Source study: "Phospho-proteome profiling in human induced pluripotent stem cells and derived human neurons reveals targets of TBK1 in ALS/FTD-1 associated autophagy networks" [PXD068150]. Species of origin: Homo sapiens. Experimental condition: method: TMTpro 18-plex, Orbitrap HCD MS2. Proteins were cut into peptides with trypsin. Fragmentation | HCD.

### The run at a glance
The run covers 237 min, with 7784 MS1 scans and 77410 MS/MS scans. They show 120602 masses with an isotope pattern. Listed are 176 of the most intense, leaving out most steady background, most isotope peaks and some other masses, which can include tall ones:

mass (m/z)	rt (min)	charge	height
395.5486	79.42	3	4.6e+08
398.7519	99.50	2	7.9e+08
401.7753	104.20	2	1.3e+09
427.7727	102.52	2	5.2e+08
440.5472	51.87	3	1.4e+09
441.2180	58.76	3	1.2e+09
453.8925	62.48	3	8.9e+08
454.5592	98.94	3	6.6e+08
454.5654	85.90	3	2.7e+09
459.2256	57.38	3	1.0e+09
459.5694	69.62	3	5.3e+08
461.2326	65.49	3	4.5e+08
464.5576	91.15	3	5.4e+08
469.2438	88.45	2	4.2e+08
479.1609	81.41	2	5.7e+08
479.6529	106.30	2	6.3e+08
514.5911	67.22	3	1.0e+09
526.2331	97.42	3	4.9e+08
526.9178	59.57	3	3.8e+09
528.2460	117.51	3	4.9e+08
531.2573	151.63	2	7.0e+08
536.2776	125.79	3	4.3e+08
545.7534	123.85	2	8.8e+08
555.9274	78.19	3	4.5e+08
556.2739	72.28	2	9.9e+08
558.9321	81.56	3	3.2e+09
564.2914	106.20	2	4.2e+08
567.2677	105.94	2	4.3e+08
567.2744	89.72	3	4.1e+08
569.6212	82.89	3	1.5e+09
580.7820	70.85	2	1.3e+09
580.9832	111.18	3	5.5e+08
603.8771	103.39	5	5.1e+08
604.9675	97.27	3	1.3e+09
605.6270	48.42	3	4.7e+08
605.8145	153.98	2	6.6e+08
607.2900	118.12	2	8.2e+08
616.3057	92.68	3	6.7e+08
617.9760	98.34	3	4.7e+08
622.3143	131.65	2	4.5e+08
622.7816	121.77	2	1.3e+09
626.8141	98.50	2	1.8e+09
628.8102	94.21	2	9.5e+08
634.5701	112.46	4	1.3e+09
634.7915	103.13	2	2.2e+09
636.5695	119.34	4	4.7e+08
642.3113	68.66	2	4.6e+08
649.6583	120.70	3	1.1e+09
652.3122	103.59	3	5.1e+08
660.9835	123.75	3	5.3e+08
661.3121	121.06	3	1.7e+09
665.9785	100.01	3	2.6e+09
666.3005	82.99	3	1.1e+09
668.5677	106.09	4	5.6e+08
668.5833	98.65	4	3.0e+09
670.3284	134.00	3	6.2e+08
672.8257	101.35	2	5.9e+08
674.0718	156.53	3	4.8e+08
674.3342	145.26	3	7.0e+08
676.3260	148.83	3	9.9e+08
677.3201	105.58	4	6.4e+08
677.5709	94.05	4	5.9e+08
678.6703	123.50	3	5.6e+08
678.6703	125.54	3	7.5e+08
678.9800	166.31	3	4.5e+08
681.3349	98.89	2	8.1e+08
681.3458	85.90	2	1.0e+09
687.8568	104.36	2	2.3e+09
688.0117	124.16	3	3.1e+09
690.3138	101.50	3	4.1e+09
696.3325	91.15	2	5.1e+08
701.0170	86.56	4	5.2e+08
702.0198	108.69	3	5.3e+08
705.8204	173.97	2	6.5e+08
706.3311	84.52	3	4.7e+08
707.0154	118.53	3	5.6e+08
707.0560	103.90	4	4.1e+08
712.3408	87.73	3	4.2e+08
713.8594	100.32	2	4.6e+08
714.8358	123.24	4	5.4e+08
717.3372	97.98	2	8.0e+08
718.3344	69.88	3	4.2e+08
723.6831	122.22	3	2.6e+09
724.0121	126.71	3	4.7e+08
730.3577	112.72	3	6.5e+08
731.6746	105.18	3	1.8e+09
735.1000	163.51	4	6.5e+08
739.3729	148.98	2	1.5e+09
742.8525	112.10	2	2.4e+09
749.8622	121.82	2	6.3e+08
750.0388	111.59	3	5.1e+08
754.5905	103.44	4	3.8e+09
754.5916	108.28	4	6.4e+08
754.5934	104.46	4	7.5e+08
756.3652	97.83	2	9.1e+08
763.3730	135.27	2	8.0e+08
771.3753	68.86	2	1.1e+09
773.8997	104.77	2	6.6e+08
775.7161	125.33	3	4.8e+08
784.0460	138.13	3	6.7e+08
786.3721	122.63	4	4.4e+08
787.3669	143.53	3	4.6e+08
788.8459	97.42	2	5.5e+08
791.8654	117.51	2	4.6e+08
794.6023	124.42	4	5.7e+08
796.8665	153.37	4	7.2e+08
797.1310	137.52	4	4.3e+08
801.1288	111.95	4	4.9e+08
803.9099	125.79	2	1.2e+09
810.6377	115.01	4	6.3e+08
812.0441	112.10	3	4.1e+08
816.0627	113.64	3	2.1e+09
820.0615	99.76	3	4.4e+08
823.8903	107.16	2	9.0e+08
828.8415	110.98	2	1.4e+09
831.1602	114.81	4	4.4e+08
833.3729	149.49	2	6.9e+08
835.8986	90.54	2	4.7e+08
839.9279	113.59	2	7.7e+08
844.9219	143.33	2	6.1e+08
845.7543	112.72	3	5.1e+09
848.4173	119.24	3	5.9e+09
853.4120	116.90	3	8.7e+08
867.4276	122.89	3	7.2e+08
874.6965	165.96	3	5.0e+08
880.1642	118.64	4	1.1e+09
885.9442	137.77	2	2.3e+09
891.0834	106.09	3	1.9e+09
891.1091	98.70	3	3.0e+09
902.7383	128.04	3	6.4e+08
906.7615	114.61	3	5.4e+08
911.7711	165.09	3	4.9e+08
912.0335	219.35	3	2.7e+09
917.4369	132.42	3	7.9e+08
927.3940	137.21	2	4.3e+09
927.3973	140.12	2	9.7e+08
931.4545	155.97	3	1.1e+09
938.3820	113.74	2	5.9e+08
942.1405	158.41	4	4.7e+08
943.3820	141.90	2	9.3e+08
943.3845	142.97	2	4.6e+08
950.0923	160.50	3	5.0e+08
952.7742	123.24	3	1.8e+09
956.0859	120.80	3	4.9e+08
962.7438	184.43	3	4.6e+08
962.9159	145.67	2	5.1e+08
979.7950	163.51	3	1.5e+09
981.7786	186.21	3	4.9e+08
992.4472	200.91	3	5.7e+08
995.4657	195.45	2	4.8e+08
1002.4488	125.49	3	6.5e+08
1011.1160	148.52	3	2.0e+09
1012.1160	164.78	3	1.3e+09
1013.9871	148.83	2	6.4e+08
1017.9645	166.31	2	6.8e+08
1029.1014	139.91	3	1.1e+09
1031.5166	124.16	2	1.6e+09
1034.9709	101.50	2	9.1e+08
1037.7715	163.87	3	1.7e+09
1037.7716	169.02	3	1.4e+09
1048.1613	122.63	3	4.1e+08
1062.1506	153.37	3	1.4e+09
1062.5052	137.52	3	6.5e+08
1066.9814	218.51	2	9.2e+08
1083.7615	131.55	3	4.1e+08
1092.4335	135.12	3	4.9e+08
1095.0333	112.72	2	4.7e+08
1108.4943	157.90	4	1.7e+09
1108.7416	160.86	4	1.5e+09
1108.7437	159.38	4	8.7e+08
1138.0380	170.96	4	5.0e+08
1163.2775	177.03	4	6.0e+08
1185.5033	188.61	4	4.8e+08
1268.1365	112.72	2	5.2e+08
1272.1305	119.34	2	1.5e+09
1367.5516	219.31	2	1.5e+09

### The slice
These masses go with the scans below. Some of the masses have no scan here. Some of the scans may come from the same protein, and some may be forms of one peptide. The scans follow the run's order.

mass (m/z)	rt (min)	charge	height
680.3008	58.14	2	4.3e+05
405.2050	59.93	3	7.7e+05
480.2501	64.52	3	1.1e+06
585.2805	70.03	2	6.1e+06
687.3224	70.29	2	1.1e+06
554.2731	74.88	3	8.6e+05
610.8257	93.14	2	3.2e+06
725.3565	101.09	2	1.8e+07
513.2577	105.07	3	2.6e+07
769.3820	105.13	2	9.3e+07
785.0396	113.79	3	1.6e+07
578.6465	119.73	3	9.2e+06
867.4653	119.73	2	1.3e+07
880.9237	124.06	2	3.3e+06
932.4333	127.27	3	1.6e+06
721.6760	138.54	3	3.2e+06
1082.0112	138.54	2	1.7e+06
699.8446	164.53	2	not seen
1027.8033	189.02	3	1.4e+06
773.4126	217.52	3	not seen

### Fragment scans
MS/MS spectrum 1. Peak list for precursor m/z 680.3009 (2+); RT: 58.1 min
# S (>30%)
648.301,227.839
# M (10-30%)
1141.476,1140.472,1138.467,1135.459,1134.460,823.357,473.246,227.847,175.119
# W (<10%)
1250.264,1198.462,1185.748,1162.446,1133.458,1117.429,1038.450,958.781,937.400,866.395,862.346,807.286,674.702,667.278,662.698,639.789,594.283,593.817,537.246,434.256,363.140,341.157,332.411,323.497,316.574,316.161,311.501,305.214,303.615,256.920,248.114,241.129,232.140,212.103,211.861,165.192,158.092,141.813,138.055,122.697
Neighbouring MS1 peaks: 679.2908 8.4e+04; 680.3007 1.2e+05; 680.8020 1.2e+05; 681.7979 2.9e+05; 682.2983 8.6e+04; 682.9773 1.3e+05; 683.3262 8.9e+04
Candidate: (tmtpro)-EC(cam)NDNTM(ox)R, very likely
Source protein: Anoctamin-10 (ANO10, Q9NW15)
Explained peaks:
175.119	y1
537.246	y4
434.256	b1
594.283	b2
823.357	b4
937.400	b5
1038.450	b6
158.092	y1-NH3
473.246	y4-CH4SO
862.346	y7-CH4SO
648.301	precursor-CH4SO 2+
305.214	whole tag

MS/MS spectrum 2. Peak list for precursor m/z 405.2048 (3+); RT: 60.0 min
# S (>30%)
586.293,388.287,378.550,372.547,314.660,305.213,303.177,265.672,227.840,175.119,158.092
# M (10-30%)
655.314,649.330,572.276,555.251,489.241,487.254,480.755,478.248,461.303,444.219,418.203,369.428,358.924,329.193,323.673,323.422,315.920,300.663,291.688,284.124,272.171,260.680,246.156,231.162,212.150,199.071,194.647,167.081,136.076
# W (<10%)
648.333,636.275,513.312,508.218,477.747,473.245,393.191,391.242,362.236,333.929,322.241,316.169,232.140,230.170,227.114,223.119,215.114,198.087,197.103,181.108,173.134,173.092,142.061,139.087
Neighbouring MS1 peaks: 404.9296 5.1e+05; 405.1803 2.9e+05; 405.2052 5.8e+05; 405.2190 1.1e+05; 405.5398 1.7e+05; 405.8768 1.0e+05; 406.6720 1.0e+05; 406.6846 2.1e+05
Candidate: (tmtpro)-S(ph)REQGPR, long shot; or (tmtpro)-S(ph)RQGEPR, long shot
Different peptides fit this precursor.
Source protein: Isoform 5 of Immunoglobulin-like and fibronectin type III domain-containing protein 1 (IGFN1, Q86VF2-5), if the peptide is right
Explained peaks (top candidate):
175.119	y1
272.171	y2
329.193	y3
586.293	y5
314.660	b2 2+
158.092	y1-NH3
265.672	b2-H3PO4 2+
444.219	a1
372.547	precursor-H3PO4 3+
305.213	whole tag

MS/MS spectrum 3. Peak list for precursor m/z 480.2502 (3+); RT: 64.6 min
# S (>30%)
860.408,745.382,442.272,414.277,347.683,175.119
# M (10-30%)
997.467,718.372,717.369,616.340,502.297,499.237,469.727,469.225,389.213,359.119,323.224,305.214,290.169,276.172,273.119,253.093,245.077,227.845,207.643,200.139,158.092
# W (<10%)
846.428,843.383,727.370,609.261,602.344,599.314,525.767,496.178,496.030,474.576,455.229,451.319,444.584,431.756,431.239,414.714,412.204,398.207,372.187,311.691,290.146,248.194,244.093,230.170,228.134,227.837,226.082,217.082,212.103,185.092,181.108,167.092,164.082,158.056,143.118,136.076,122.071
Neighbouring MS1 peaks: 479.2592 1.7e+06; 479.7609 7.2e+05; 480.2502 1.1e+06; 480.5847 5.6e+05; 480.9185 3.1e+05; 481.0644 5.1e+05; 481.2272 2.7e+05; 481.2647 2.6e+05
Candidate: (tmtpro)-HHDENLVDR, near certain
Source protein: Alpha-ketoglutarate-dependent dioxygenase FTO (FTO, Q9C0B1)
Explained peaks:
175.119	y1
290.146	y2
389.213	y3
502.297	y4
616.340	y5
745.382	y6
860.408	y7
997.467	y8
499.237	y8 2+
442.272	b1
290.169	b2 2+
347.683	b3 2+
412.204	b4 2+
469.225	b5 2+
525.767	b6 2+
158.092	y1-NH3
273.119	y2-NH3
372.187	y3-NH3
599.314	y5-NH3
727.370	y6-H2O
843.383	y7-NH3
414.277	a1
474.576	precursor-NH3 3+
200.139	internal NL-CO
217.082	internal DE-CO
226.082	internal EN-H2O
228.134	internal NL
244.093	internal EN
245.077	internal DE
253.093	internal HD
359.119	internal DEN
496.178	internal HDEN
305.214	whole tag
469.727	b5 2+ isotope

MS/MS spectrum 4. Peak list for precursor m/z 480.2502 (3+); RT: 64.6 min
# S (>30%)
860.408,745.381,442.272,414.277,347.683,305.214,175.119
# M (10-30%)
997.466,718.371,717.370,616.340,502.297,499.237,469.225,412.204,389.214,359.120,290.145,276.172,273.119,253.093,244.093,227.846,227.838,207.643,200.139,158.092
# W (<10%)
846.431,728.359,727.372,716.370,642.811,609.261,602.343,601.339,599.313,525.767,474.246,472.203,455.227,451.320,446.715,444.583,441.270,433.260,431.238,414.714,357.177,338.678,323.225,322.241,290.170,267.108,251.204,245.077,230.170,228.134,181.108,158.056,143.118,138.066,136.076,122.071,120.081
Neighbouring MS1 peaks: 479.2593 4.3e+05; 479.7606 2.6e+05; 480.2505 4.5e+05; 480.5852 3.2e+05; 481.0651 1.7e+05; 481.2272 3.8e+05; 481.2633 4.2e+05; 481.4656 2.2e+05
The same precursor as scan 3 and at about the same time. The peaks in common include that scan's y2, y3, y4, y5, y6, y7, y8 and y8 2+.
Candidate: (tmtpro)-HHDENLVDR, near certain
Source protein: Alpha-ketoglutarate-dependent dioxygenase FTO (FTO, Q9C0B1)
Explained peaks:
175.119	y1
290.145	y2
389.214	y3
502.297	y4
616.340	y5
745.381	y6
860.408	y7
997.466	y8
499.237	y8 2+
442.272	b1
290.170	b2 2+
347.683	b3 2+
412.204	b4 2+
469.225	b5 2+
525.767	b6 2+
158.092	y1-NH3
273.119	y2-NH3
599.313	y5-NH3
727.372	y6-H2O
728.359	y6-NH3
338.678	b3-H2O 2+
414.277	a1
474.246	precursor-H2O 3+
200.139	internal NL-CO
228.134	internal NL
244.093	internal EN
245.077	internal DE
253.093	internal HD
357.177	internal ENL
359.120	internal DEN
472.203	internal DENL
305.214	whole tag

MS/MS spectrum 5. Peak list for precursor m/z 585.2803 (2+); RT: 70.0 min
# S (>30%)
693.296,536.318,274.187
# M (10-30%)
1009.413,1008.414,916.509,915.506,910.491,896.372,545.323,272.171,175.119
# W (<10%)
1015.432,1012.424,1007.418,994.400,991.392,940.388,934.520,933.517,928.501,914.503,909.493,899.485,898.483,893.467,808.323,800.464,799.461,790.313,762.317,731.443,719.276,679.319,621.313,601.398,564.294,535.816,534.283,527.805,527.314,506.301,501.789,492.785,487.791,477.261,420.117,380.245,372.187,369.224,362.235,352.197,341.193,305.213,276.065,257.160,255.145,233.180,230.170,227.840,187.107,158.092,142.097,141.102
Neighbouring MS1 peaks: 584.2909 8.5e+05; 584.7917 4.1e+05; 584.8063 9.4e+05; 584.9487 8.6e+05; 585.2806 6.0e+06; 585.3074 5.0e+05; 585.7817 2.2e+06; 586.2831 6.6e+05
Candidate: (tmtpro)-GDGSC(cam)DVR, near certain
Source protein: Filamin-A (FLNA, P21333) (or a close relative)
Explained peaks:
175.119	y1
274.187	y2
693.296	y6
808.323	y7
362.235	b1
477.261	b2
534.283	b3
621.313	b4
896.372	b6
158.092	y1-NH3
257.160	y2-NH3
372.187	y3-NH3
790.313	y7-H2O
420.117	internal DGSC(cam)
305.213	whole tag

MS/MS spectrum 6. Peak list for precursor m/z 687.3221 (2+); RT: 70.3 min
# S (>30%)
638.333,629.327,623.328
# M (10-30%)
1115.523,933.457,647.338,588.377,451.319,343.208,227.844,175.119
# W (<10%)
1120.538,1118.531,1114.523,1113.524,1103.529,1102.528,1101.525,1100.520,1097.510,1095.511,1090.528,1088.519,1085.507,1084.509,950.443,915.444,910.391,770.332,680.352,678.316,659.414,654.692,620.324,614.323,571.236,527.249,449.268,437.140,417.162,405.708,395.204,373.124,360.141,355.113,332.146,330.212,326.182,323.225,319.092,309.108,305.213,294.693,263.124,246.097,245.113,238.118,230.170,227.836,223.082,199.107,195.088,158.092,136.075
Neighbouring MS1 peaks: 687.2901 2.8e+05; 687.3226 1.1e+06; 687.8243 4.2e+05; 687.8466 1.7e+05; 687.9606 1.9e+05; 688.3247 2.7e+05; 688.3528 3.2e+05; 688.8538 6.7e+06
Candidate: (tmtpro)-GSSSGPSS(ph)PAR, very likely; or (tmtpro)-GSSSGPS(ph)SPAR, long shot
The doubt is over which residue is modified.
Source protein: Microtubule-associated tumor suppressor candidate 2 (MTUS2, Q5JR59)
Explained peaks (top candidate):
175.119	y1
343.208	y3
449.268	b2
623.328	b4
680.352	b5
158.092	y1-NH3
326.182	y3-NH3
933.457	b8-H3PO4
638.333	precursor-H3PO4 2+
678.316	precursor-H2O 2+
305.213	whole tag

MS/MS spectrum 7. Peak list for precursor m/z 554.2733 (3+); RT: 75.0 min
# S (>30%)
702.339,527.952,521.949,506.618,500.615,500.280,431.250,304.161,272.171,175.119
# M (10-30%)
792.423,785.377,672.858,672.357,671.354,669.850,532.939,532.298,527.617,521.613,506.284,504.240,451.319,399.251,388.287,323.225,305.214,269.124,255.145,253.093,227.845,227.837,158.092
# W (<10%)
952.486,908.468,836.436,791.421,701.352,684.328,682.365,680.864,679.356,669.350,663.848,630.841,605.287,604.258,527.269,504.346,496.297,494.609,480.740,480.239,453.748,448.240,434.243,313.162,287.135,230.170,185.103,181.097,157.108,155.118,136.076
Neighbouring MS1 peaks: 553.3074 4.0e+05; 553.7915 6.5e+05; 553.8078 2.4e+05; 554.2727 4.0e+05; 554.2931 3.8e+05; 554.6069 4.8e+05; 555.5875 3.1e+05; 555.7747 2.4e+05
Candidate: (ac)-M(ox)K(tmtpro)RT(ph)PTAEER, near certain
Source protein: Alpha-ketoglutarate-dependent dioxygenase FTO (FTO, Q9C0B1)
Explained peaks:
175.119	y1
304.161	y2
504.240	y4
605.287	y5
702.339	y6
480.239	b4 2+
157.108	y1-H2O
158.092	y1-NH3
287.135	y2-NH3
684.328	y6-H2O
785.377	y7-H3PO4
431.250	b4-H3PO4 2+
521.613	precursor-H3PO4 3+
532.939	precursor-CH4SO 3+
305.214	whole tag
480.740	b4 2+ isotope

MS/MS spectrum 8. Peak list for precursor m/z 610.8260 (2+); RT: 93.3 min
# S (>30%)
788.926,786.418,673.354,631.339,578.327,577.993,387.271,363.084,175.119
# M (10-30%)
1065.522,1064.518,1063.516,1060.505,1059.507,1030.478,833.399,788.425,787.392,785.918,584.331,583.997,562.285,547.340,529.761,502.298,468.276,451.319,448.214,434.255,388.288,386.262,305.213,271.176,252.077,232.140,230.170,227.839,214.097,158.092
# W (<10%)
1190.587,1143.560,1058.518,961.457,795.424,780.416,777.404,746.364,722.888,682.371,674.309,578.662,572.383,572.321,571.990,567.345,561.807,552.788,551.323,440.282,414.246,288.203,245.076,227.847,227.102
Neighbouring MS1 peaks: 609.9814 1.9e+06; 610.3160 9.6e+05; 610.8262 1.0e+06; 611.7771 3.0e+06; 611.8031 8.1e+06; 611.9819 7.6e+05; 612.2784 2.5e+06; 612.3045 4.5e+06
Candidate: (tmtpro)-ELPESEGR, very likely
Source protein: SH2 domain-containing protein 5 (SH2D5, Q6ZV89)
Explained peaks:
175.119	y1
232.140	y2
448.214	y4
674.309	y6
787.392	y7
434.255	b1
547.340	b2
158.092	y1-NH3
305.213	whole tag

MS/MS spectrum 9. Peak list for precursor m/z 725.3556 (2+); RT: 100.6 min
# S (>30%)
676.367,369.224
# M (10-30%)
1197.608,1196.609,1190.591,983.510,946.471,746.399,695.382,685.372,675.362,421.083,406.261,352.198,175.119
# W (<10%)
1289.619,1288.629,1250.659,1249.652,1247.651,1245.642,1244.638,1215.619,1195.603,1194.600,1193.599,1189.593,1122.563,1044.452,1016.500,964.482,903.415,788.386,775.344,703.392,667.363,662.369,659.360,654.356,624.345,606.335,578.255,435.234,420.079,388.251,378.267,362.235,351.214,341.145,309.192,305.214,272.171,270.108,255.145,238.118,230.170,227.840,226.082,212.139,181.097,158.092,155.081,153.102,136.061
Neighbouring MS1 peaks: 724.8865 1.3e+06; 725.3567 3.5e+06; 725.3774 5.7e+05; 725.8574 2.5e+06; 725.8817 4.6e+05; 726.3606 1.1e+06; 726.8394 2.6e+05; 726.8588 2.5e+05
Candidate: (tmtpro)-TPGDAPGT(ph)PPR, near certain
Source protein: Undifferentiated embryonic cell transcription factor 1 (UTF1, Q5T230)
Explained peaks:
175.119	y1
272.171	y2
369.224	y3
775.344	y7
1044.452	y10
406.261	b1
675.362	b4
746.399	b5
158.092	y1-NH3
255.145	y2-NH3
351.214	y3-H2O
352.198	y3-NH3
606.335	y6-H3PO4
946.471	y10-H3PO4
983.510	b8-H3PO4
378.267	a1
676.367	precursor-H3PO4 2+
155.081	internal PG
270.108	internal PGD
341.145	internal PGDA
305.214	whole tag

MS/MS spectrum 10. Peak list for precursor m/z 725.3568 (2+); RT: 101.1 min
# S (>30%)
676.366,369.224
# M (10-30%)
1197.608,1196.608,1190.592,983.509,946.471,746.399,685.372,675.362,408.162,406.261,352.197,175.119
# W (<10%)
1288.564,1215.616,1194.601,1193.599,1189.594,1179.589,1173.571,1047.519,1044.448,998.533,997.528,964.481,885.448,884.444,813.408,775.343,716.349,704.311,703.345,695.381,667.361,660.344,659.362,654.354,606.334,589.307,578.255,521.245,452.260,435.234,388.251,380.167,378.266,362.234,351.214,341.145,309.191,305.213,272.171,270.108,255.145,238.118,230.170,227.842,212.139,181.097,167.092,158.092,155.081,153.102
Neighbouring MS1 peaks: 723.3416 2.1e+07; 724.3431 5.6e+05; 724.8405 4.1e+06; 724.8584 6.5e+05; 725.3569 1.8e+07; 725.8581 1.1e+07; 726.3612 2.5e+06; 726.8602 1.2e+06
Same precursor as scan 9. Shared peaks include scan 9's b1, b4, b5, y1, y2, y3, y7 and y10.
Candidate: (tmtpro)-TPGDAPGT(ph)PPR, near certain
Source protein: Undifferentiated embryonic cell transcription factor 1 (UTF1, Q5T230)
Explained peaks:
175.119	y1
272.171	y2
369.224	y3
704.311	y6
775.343	y7
1044.448	y10
406.261	b1
675.362	b4
746.399	b5
158.092	y1-NH3
255.145	y2-NH3
351.214	y3-H2O
352.197	y3-NH3
452.260	y4-H3PO4
606.334	y6-H3PO4
946.471	y10-H3PO4
983.509	b8-H3PO4
378.266	a1
676.366	precursor-H3PO4 2+
716.349	precursor-H2O 2+
155.081	internal PG
270.108	internal PGD
341.145	internal PGDA
305.213	whole tag

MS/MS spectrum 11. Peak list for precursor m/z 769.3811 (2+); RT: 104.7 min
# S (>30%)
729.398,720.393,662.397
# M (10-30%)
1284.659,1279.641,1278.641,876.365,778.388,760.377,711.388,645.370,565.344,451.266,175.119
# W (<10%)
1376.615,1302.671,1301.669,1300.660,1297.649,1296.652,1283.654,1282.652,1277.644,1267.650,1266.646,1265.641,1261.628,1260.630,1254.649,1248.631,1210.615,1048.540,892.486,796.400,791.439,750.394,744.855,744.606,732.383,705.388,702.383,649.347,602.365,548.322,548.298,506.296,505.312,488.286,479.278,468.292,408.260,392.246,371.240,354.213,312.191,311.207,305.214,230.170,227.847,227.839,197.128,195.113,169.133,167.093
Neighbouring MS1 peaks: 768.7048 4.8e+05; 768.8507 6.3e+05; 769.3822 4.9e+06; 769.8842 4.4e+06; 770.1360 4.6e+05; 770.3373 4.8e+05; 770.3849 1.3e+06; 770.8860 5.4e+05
Candidate: (tmtpro)-SSS(ph)TEPPPPVR, near certain
Source protein: Cleavage and polyadenylation specificity factor subunit 7 (CPSF7, Q8N684)
Explained peaks:
175.119	y1
371.240	y3
468.292	y4
565.344	y5
662.397	y6
791.439	y7
892.486	y8
392.246	b1
479.278	b2
876.365	b5
354.213	y3-NH3
451.266	y4-NH3
548.322	y5-NH3
645.370	y6-NH3
1048.540	y10-H3PO4
548.298	b3-H3PO4
649.347	b4-H3PO4
778.388	b5-H3PO4
720.393	precursor-H3PO4 2+
760.377	precursor-H2O 2+
169.133	internal PV-CO
195.113	internal PP
197.128	internal PV
488.286	internal PPPPV
305.214	whole tag

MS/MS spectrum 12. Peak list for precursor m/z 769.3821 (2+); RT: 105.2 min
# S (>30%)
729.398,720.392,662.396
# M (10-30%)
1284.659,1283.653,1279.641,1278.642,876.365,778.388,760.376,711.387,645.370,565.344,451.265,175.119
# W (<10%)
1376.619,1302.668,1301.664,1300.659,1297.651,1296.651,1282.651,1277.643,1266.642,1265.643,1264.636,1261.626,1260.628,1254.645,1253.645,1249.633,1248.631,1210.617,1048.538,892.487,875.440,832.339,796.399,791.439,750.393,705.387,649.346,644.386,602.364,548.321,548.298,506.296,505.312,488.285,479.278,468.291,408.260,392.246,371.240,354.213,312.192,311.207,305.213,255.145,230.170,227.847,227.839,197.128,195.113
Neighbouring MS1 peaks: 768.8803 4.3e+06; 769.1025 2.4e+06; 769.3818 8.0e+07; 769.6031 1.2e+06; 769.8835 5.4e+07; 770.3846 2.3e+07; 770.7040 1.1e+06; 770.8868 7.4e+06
Same precursor as scan 11. The peaks in common include scan 11's b5, y1, y3, y4, y5, y6, y7 and y8.
Candidate: (tmtpro)-SSS(ph)TEPPPPVR, near certain
Source protein: Cleavage and polyadenylation specificity factor subunit 7 (CPSF7, Q8N684)
Explained peaks:
175.119	y1
371.240	y3
468.291	y4
565.344	y5
662.396	y6
791.439	y7
892.487	y8
392.246	b1
479.278	b2
876.365	b5
354.213	y3-NH3
451.265	y4-NH3
548.321	y5-NH3
645.370	y6-NH3
1048.538	y10-H3PO4
548.298	b3-H3PO4
649.346	b4-H3PO4
778.388	b5-H3PO4
875.440	b6-H3PO4
720.392	precursor-H3PO4 2+
760.376	precursor-H2O 2+
195.113	internal PP
197.128	internal PV
488.285	internal PPPPV
305.213	whole tag

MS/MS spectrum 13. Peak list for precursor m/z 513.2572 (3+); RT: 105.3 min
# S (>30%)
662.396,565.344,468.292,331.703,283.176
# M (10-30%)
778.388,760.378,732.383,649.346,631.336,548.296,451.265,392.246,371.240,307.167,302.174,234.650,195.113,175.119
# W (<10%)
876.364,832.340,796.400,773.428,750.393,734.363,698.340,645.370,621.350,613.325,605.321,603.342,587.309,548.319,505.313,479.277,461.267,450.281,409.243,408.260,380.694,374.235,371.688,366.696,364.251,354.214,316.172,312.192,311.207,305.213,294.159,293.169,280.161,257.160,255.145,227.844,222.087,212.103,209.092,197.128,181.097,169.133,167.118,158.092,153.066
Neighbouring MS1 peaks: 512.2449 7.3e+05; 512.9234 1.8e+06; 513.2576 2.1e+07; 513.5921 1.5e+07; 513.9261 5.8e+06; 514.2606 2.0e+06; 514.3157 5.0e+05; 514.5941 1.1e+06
Same neutral mass as scan 12, at another charge and at about the same time. Shared peaks include that scan's b1, b2, b5, y1, y3, y4, y5 and y6.
Candidate: (tmtpro)-SSS(ph)TEPPPPVR, likely; or (tmtpro)-SSST(ph)EPPPPVR, long shot
The doubt is over which residue is modified.
Source protein: Cleavage and polyadenylation specificity factor subunit 7 (CPSF7, Q8N684)
Explained peaks (top candidate):
175.119	y1
371.240	y3
468.292	y4
234.650	y4 2+
565.344	y5
283.176	y5 2+
662.396	y6
331.703	y6 2+
392.246	b1
479.277	b2
876.364	b5
158.092	y1-NH3
257.160	y2-NH3
354.214	y3-NH3
450.281	y4-H2O
451.265	y4-NH3
548.319	y5-NH3
645.370	y6-NH3
773.428	y7-H2O
461.267	b2-H2O
548.296	b3-H3PO4
649.346	b4-H3PO4
778.388	b5-H3PO4
364.251	a1
167.118	internal PP-CO
169.133	internal PV-CO
195.113	internal PP
197.128	internal PV
305.213	whole tag

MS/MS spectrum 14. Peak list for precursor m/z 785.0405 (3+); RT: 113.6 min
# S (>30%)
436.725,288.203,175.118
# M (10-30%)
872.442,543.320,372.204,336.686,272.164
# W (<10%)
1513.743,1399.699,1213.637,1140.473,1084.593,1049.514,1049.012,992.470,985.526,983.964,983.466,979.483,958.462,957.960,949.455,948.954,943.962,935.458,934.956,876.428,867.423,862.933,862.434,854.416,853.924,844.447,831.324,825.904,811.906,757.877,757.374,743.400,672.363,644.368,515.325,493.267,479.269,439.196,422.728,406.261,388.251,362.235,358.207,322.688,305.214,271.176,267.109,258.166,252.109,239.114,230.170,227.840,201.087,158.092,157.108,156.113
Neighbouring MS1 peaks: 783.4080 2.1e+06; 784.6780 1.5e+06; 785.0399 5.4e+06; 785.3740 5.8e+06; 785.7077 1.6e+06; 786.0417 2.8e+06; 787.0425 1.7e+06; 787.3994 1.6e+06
Candidate: (tmtpro)-THEAEIVEGENHTYC(triox)IR, very likely
Source protein: Filamin-A (FLNA, P21333)
Explained peaks:
175.118	y1
288.203	y2
439.196	y3
1140.473	y9
406.261	b1
543.320	b2
272.164	b2 2+
672.363	b3
336.686	b3 2+
743.400	b4
372.204	b4 2+
872.442	b5
436.725	b5 2+
985.526	b6
493.267	b6 2+
1084.593	b7
1213.637	b8
1399.699	b10
1513.743	b11
757.374	b11 2+
825.904	b12 2+
876.428	b13 2+
957.960	b14 2+
157.108	y1-H2O
158.092	y1-NH3
271.176	y2-NH3
867.423	b13-H2O 2+
948.954	b14-H2O 2+
949.455	b14-NH3 2+
515.325	a2
644.368	a3
844.447	a5
201.087	internal EA
239.114	internal HT
252.109	internal NH
267.109	internal HE
305.214	whole tag
757.877	b11 2+ isotope
958.462	b14 2+ isotope

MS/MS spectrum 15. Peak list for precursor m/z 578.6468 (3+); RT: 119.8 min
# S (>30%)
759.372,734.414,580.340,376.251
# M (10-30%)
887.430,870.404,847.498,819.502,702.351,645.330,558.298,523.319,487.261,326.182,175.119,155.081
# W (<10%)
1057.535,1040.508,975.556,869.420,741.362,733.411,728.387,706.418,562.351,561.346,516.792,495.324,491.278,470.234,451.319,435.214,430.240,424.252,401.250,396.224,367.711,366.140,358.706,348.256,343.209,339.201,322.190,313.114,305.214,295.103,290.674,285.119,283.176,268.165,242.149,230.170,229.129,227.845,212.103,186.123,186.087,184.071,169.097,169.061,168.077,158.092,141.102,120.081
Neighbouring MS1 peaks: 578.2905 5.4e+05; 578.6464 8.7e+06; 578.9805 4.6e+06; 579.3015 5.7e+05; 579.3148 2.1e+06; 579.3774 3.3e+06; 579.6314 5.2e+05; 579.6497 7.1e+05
Candidate: (tmtpro)-AFGPGLQGGSAGSPAR, near certain
Source protein: Filamin-A (FLNA, P21333)
Explained peaks:
175.119	y1
343.209	y3
430.240	y4
487.261	y5
558.298	y6
645.330	y7
702.351	y8
759.372	y9
887.430	y10
1057.535	y12
376.251	b1
523.319	b2
580.340	b3
734.414	b5
847.498	b6
975.556	b7
158.092	y1-NH3
229.129	y2-NH3
326.182	y3-NH3
470.234	y5-NH3
741.362	y9-H2O
869.420	y10-H2O
870.404	y10-NH3
435.214	y10-H2O 2+
1040.508	y12-NH3
348.256	a1
495.324	a2
706.418	a5
819.502	a6
141.102	internal PA-CO
155.081	internal GP
169.097	internal PA
186.087	internal QG
212.103	internal GPG
242.149	internal LQ
268.165	internal PGL
396.224	internal PGLQ
120.081	Imm-F
305.214	whole tag

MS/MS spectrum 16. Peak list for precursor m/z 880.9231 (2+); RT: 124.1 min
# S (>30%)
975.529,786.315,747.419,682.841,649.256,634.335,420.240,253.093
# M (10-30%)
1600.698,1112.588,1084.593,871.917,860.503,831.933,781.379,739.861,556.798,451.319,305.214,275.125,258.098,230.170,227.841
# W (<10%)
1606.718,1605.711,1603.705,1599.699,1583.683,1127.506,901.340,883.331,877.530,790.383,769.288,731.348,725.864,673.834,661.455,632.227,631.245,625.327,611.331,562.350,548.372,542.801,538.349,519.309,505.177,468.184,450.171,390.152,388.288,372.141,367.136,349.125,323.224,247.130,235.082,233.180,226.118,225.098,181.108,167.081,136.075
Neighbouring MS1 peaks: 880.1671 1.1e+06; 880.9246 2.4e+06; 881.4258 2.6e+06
Candidate: (tmtpro)-DVDIIDHHDNTY, near certain
Source protein: Filamin-A (FLNA, P21333)
Explained peaks:
649.256	y5
786.315	y6
901.340	y7
1127.506	y9
420.240	b1
519.309	b2
634.335	b3
747.419	b4
860.503	b5
975.529	b6
1112.588	b7
556.798	b7 2+
625.327	b8 2+
682.841	b9 2+
739.861	b10 2+
790.383	b11 2+
631.245	y5-H2O
632.227	y5-NH3
769.288	y6-NH3
883.331	y7-H2O
673.834	b9-H2O 2+
731.348	b10-NH3 2+
781.379	b11-H2O 2+
1084.593	a7
871.917	precursor-H2O 2+
225.098	internal DH-CO
247.130	internal HH-CO
253.093	internal DH
275.125	internal HH
367.136	internal HDN
390.152	internal DHH
468.184	internal HDNT
505.177	internal DHHD
136.075	Imm-Y
305.214	whole tag

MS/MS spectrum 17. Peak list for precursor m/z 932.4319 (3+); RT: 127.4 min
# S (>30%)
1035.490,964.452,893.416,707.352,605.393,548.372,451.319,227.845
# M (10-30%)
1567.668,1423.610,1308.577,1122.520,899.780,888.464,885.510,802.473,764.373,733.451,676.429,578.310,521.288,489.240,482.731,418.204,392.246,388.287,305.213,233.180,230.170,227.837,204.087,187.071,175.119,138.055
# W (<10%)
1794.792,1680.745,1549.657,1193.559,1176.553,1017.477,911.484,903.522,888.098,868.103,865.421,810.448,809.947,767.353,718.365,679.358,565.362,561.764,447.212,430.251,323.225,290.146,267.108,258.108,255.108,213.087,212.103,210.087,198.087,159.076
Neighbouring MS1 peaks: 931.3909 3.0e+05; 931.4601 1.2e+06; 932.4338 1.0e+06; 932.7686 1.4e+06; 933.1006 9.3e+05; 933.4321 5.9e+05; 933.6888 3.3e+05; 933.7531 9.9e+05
Candidate: (tmtpro)-SEGEGEAASADDGSLNTS(ph)GAGPK(tmtpro), very likely
Source protein: BRISC and BRCA1-A complex member 1 (BABAM1, Q9NWV8)
Explained peaks:
451.319	y1
548.372	y2
605.393	y3
676.429	y4
733.451	y5
392.246	b1
521.288	b2
578.310	b3
707.352	b4
764.373	b5
893.416	b6
964.452	b7
1035.490	b8
1122.520	b9
1193.559	b10
1308.577	b11
1423.610	b12
1567.668	b14
1680.745	b15
1794.792	b16
802.473	y6-H3PO4
903.522	y7-H3PO4
1017.477	b8-H2O
1549.657	b14-H2O
679.358	a4
865.421	a6
899.780	precursor-H3PO4 3+
159.076	internal AS
187.071	internal EG
258.108	internal GEA
305.213	whole tag

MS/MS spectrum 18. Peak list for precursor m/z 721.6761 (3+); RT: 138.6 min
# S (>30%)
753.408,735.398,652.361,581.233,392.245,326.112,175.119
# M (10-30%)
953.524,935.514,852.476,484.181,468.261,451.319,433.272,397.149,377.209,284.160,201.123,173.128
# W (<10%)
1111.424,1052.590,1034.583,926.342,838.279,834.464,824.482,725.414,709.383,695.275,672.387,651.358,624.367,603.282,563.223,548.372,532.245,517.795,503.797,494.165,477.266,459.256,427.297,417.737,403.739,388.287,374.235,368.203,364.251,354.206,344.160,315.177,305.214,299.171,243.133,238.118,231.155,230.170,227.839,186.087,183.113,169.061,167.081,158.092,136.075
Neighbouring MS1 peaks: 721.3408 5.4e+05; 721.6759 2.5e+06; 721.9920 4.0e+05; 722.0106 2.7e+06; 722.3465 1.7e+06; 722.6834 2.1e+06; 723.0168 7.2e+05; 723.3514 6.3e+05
Candidate: (tmtpro)-SPYTVTVGQAC(cam)NPSAC(triox)R, very likely
Source protein: Filamin-A (FLNA, P21333)
Explained peaks:
175.119	y1
326.112	y2
397.149	y3
484.181	y4
581.233	y5
695.275	y6
926.342	y8
1111.424	y10
392.245	b1
652.361	b3
753.408	b4
852.476	b5
953.524	b6
1052.590	b7
158.092	y1-NH3
563.223	y5-H2O
838.279	y7-NH3
735.398	b4-H2O
834.464	b5-H2O
935.514	b6-H2O
1034.583	b7-H2O
364.251	a1
624.367	a3
725.414	a4
824.482	a5
173.128	internal TV-CO
183.113	internal TV-H2O
186.087	internal GQ
201.123	internal TV
136.075	Imm-Y
305.214	whole tag

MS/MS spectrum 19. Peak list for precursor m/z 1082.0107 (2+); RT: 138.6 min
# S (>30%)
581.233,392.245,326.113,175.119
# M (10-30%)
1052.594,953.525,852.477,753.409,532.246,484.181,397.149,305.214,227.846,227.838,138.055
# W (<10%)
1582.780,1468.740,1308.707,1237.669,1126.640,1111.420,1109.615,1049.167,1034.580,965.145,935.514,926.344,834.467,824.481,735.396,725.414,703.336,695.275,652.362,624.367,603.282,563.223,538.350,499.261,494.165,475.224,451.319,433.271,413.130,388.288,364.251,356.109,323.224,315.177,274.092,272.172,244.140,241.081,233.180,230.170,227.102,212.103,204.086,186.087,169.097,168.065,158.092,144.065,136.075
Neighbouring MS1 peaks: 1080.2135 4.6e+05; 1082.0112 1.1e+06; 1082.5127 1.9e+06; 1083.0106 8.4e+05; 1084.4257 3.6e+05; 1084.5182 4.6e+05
The same neutral mass as scan 18, at another charge and at about the same time. Shared peaks include scan 18's y1, y2, y3, y4, y5, y6, y8 and y10.
Candidate: (tmtpro)-SPYTVTVGQAC(cam)NPSAC(triox)R, very likely
Source protein: Filamin-A (FLNA, P21333)
Explained peaks:
175.119	y1
326.113	y2
397.149	y3
484.181	y4
581.233	y5
695.275	y6
926.344	y8
1111.420	y10
392.245	b1
652.362	b3
753.409	b4
852.477	b5
953.525	b6
1052.594	b7
1109.615	b8
1237.669	b9
1308.707	b10
1468.740	b11
1582.780	b12
158.092	y1-NH3
563.223	y5-H2O
735.396	b4-H2O
834.467	b5-H2O
935.514	b6-H2O
1034.580	b7-H2O
364.251	a1
624.367	a3
725.414	a4
824.481	a5
186.087	internal GQ
212.103	internal NP
136.075	Imm-Y
305.214	whole tag

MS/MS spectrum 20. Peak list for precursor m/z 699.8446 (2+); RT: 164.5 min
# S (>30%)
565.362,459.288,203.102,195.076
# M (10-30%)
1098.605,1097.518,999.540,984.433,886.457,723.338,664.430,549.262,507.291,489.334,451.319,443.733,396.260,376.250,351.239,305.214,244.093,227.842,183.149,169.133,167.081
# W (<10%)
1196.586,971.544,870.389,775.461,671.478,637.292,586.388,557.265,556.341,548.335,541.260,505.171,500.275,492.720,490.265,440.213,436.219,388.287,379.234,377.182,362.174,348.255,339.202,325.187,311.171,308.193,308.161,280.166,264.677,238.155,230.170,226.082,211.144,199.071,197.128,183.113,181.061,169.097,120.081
Candidate: (tmtpro)-AT(ph)PSENLVPS, near certain
Source protein: Cleavage and polyadenylation specificity factor subunit 7 (CPSF7, Q8N684)
Explained peaks:
203.102	y2
376.250	b1
557.265	b2
870.389	b5
984.433	b6
1097.518	b7
1196.586	b8
459.288	b2-H3PO4
556.341	b3-H3PO4
723.338	b4-H2O
886.457	b6-H3PO4
999.540	b7-H3PO4
1098.605	b8-H3PO4
348.255	a1
541.260	internal PSENL
305.214	whole tag

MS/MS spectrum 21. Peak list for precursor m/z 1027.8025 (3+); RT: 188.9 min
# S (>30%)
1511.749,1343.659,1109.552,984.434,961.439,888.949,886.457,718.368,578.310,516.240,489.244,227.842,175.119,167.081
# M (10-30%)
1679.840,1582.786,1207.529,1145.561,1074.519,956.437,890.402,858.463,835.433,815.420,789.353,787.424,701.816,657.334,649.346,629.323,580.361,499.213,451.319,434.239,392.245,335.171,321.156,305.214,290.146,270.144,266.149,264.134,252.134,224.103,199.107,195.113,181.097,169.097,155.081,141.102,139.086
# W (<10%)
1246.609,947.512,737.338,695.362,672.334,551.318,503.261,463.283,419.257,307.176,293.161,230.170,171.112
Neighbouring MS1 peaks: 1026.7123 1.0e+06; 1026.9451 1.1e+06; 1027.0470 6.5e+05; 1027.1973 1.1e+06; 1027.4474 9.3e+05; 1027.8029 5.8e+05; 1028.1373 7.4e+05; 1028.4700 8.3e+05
Candidate: (tmtpro)-SADAS(ph)PAPGS(ph)PPAPAPTALATC(cam)IPEDR, near certain
Source protein: Undifferentiated embryonic cell transcription factor 1 (UTF1, Q5T230)
Explained peaks:
175.119	y1
290.146	y2
516.240	y4
629.323	y5
789.353	y6
890.402	y7
961.439	y8
1074.519	y9
1145.561	y10
1246.609	y11
1343.659	y12
672.334	y12 2+
1511.749	y14
1582.786	y15
1679.840	y16
888.949	y17 2+
392.245	b1
463.283	b2
578.310	b3
649.346	b4
984.434	b7
499.213	y4-NH3
718.368	b5-H3PO4
815.420	b6-H3PO4
886.457	b7-H3PO4
1207.529	b10-H3PO4
956.437	a7
141.102	internal PA-CO
155.081	internal PG
169.097	internal PA
171.112	internal PT-CO
181.097	internal PT-H2O
195.113	internal PP
199.107	internal PT
252.134	internal APT-H2O
266.149	internal PAP
270.144	internal APT
434.239	internal PPAPA
551.318	internal PAPTAL
305.214	whole tag

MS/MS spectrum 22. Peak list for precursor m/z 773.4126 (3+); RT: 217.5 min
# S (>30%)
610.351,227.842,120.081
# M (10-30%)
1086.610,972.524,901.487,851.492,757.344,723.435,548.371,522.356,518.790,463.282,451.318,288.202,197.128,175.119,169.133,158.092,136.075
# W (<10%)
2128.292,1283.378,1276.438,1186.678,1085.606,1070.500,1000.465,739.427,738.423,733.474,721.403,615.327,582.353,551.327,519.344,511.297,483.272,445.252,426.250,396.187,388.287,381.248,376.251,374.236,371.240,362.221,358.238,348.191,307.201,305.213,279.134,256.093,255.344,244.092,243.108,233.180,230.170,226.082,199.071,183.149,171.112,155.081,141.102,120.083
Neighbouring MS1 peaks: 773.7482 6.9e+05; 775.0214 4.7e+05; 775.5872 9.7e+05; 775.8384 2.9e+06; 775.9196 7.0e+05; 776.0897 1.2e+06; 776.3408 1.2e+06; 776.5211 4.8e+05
Candidate: (tmtpro)-ASFLQNAVLAYVQAS(ph)PVR, near certain
Source protein: Leucine-rich repeat-containing protein 45 (LRRC45, Q96CN5)
Explained peaks:
175.119	y1
371.240	y3
1070.500	y9
376.251	b1
463.282	b2
610.351	b3
723.435	b4
851.492	b5
158.092	y1-NH3
511.297	y5-H3PO4
738.423	y7-H3PO4
901.487	y8-H3PO4
972.524	y9-H3PO4
1085.606	y10-H3PO4
582.353	a3
348.191	internal SFL
120.081	Imm-F
136.075	Imm-Y
305.213	whole tag

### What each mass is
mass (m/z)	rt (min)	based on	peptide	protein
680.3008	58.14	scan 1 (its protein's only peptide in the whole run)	(tmtpro)-EC(cam)NDNTM(ox)R	ANO10 (rests on one peptide)
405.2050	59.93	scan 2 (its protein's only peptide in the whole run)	(tmtpro)-S(ph)REQGPR (only a guess)	IGFN1, if the peptide is right (rests on one peptide)
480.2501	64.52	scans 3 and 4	(tmtpro)-HHDENLVDR	FTO
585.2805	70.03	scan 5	(tmtpro)-GDGSC(cam)DVR	FLNA (or a close relative)
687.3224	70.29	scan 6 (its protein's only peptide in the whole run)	(tmtpro)-GSSSGPSS(ph)PAR (site uncertain)	MTUS2 (rests on one peptide)
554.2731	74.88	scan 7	(ac)-M(ox)K(tmtpro)RT(ph)PTAEER	FTO
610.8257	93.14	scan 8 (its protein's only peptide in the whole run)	(tmtpro)-ELPESEGR	SH2D5 (rests on one peptide)
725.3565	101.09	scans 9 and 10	(tmtpro)-TPGDAPGT(ph)PPR	UTF1
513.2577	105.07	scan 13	(tmtpro)-SSS(ph)TEPPPPVR (site uncertain)	CPSF7
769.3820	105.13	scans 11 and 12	(tmtpro)-SSS(ph)TEPPPPVR	CPSF7
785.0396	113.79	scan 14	(tmtpro)-THEAEIVEGENHTYC(triox)IR	FLNA
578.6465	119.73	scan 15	(tmtpro)-AFGPGLQGGSAGSPAR	FLNA
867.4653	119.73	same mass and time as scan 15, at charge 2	(tmtpro)-AFGPGLQGGSAGSPAR	FLNA
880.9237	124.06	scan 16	(tmtpro)-DVDIIDHHDNTY	FLNA
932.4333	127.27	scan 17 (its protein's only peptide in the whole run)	(tmtpro)-SEGEGEAASADDGSLNTS(ph)GAGPK(tmtpro)	BABAM1 (rests on one peptide)
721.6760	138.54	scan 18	(tmtpro)-SPYTVTVGQAC(cam)NPSAC(triox)R	FLNA
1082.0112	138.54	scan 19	(tmtpro)-SPYTVTVGQAC(cam)NPSAC(triox)R	FLNA
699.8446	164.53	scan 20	(tmtpro)-AT(ph)PSENLVPS	CPSF7
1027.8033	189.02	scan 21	(tmtpro)-SADAS(ph)PAPGS(ph)PPAPAPTALATC(cam)IPEDR	UTF1
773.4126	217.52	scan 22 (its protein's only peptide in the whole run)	(tmtpro)-ASFLQNAVLAYVQAS(ph)PVR	LRRC45 (rests on one peptide)

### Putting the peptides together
- Scans 3, 4 and 7: 2 peptides of Alpha-ketoglutarate-dependent dioxygenase FTO (FTO, Q9C0B1). These scans cover residues 1-10 and 231-239 of its 505 residues.
- Scans 5, 14, 15, 16, 18 and 19: 5 peptides of Filamin-A (FLNA, P21333). These scans cover residues 468-484, 627-634, 922-933, 1072-1087 and 2185-2201 of its 2647 residues. 1 of the peptides could also come from a close relative.
- Scans 9, 10 and 21: 2 peptides of Undifferentiated embryonic cell transcription factor 1 (UTF1, Q5T230). These scans cover residues 28-38 and 211-237 of its 341 residues.
- Scans 11, 12, 13 and 20: 2 peptides of Cleavage and polyadenylation specificity factor subunit 7 (CPSF7, Q8N684). These scans cover residues 46-56 and 202-211 of its 471 residues.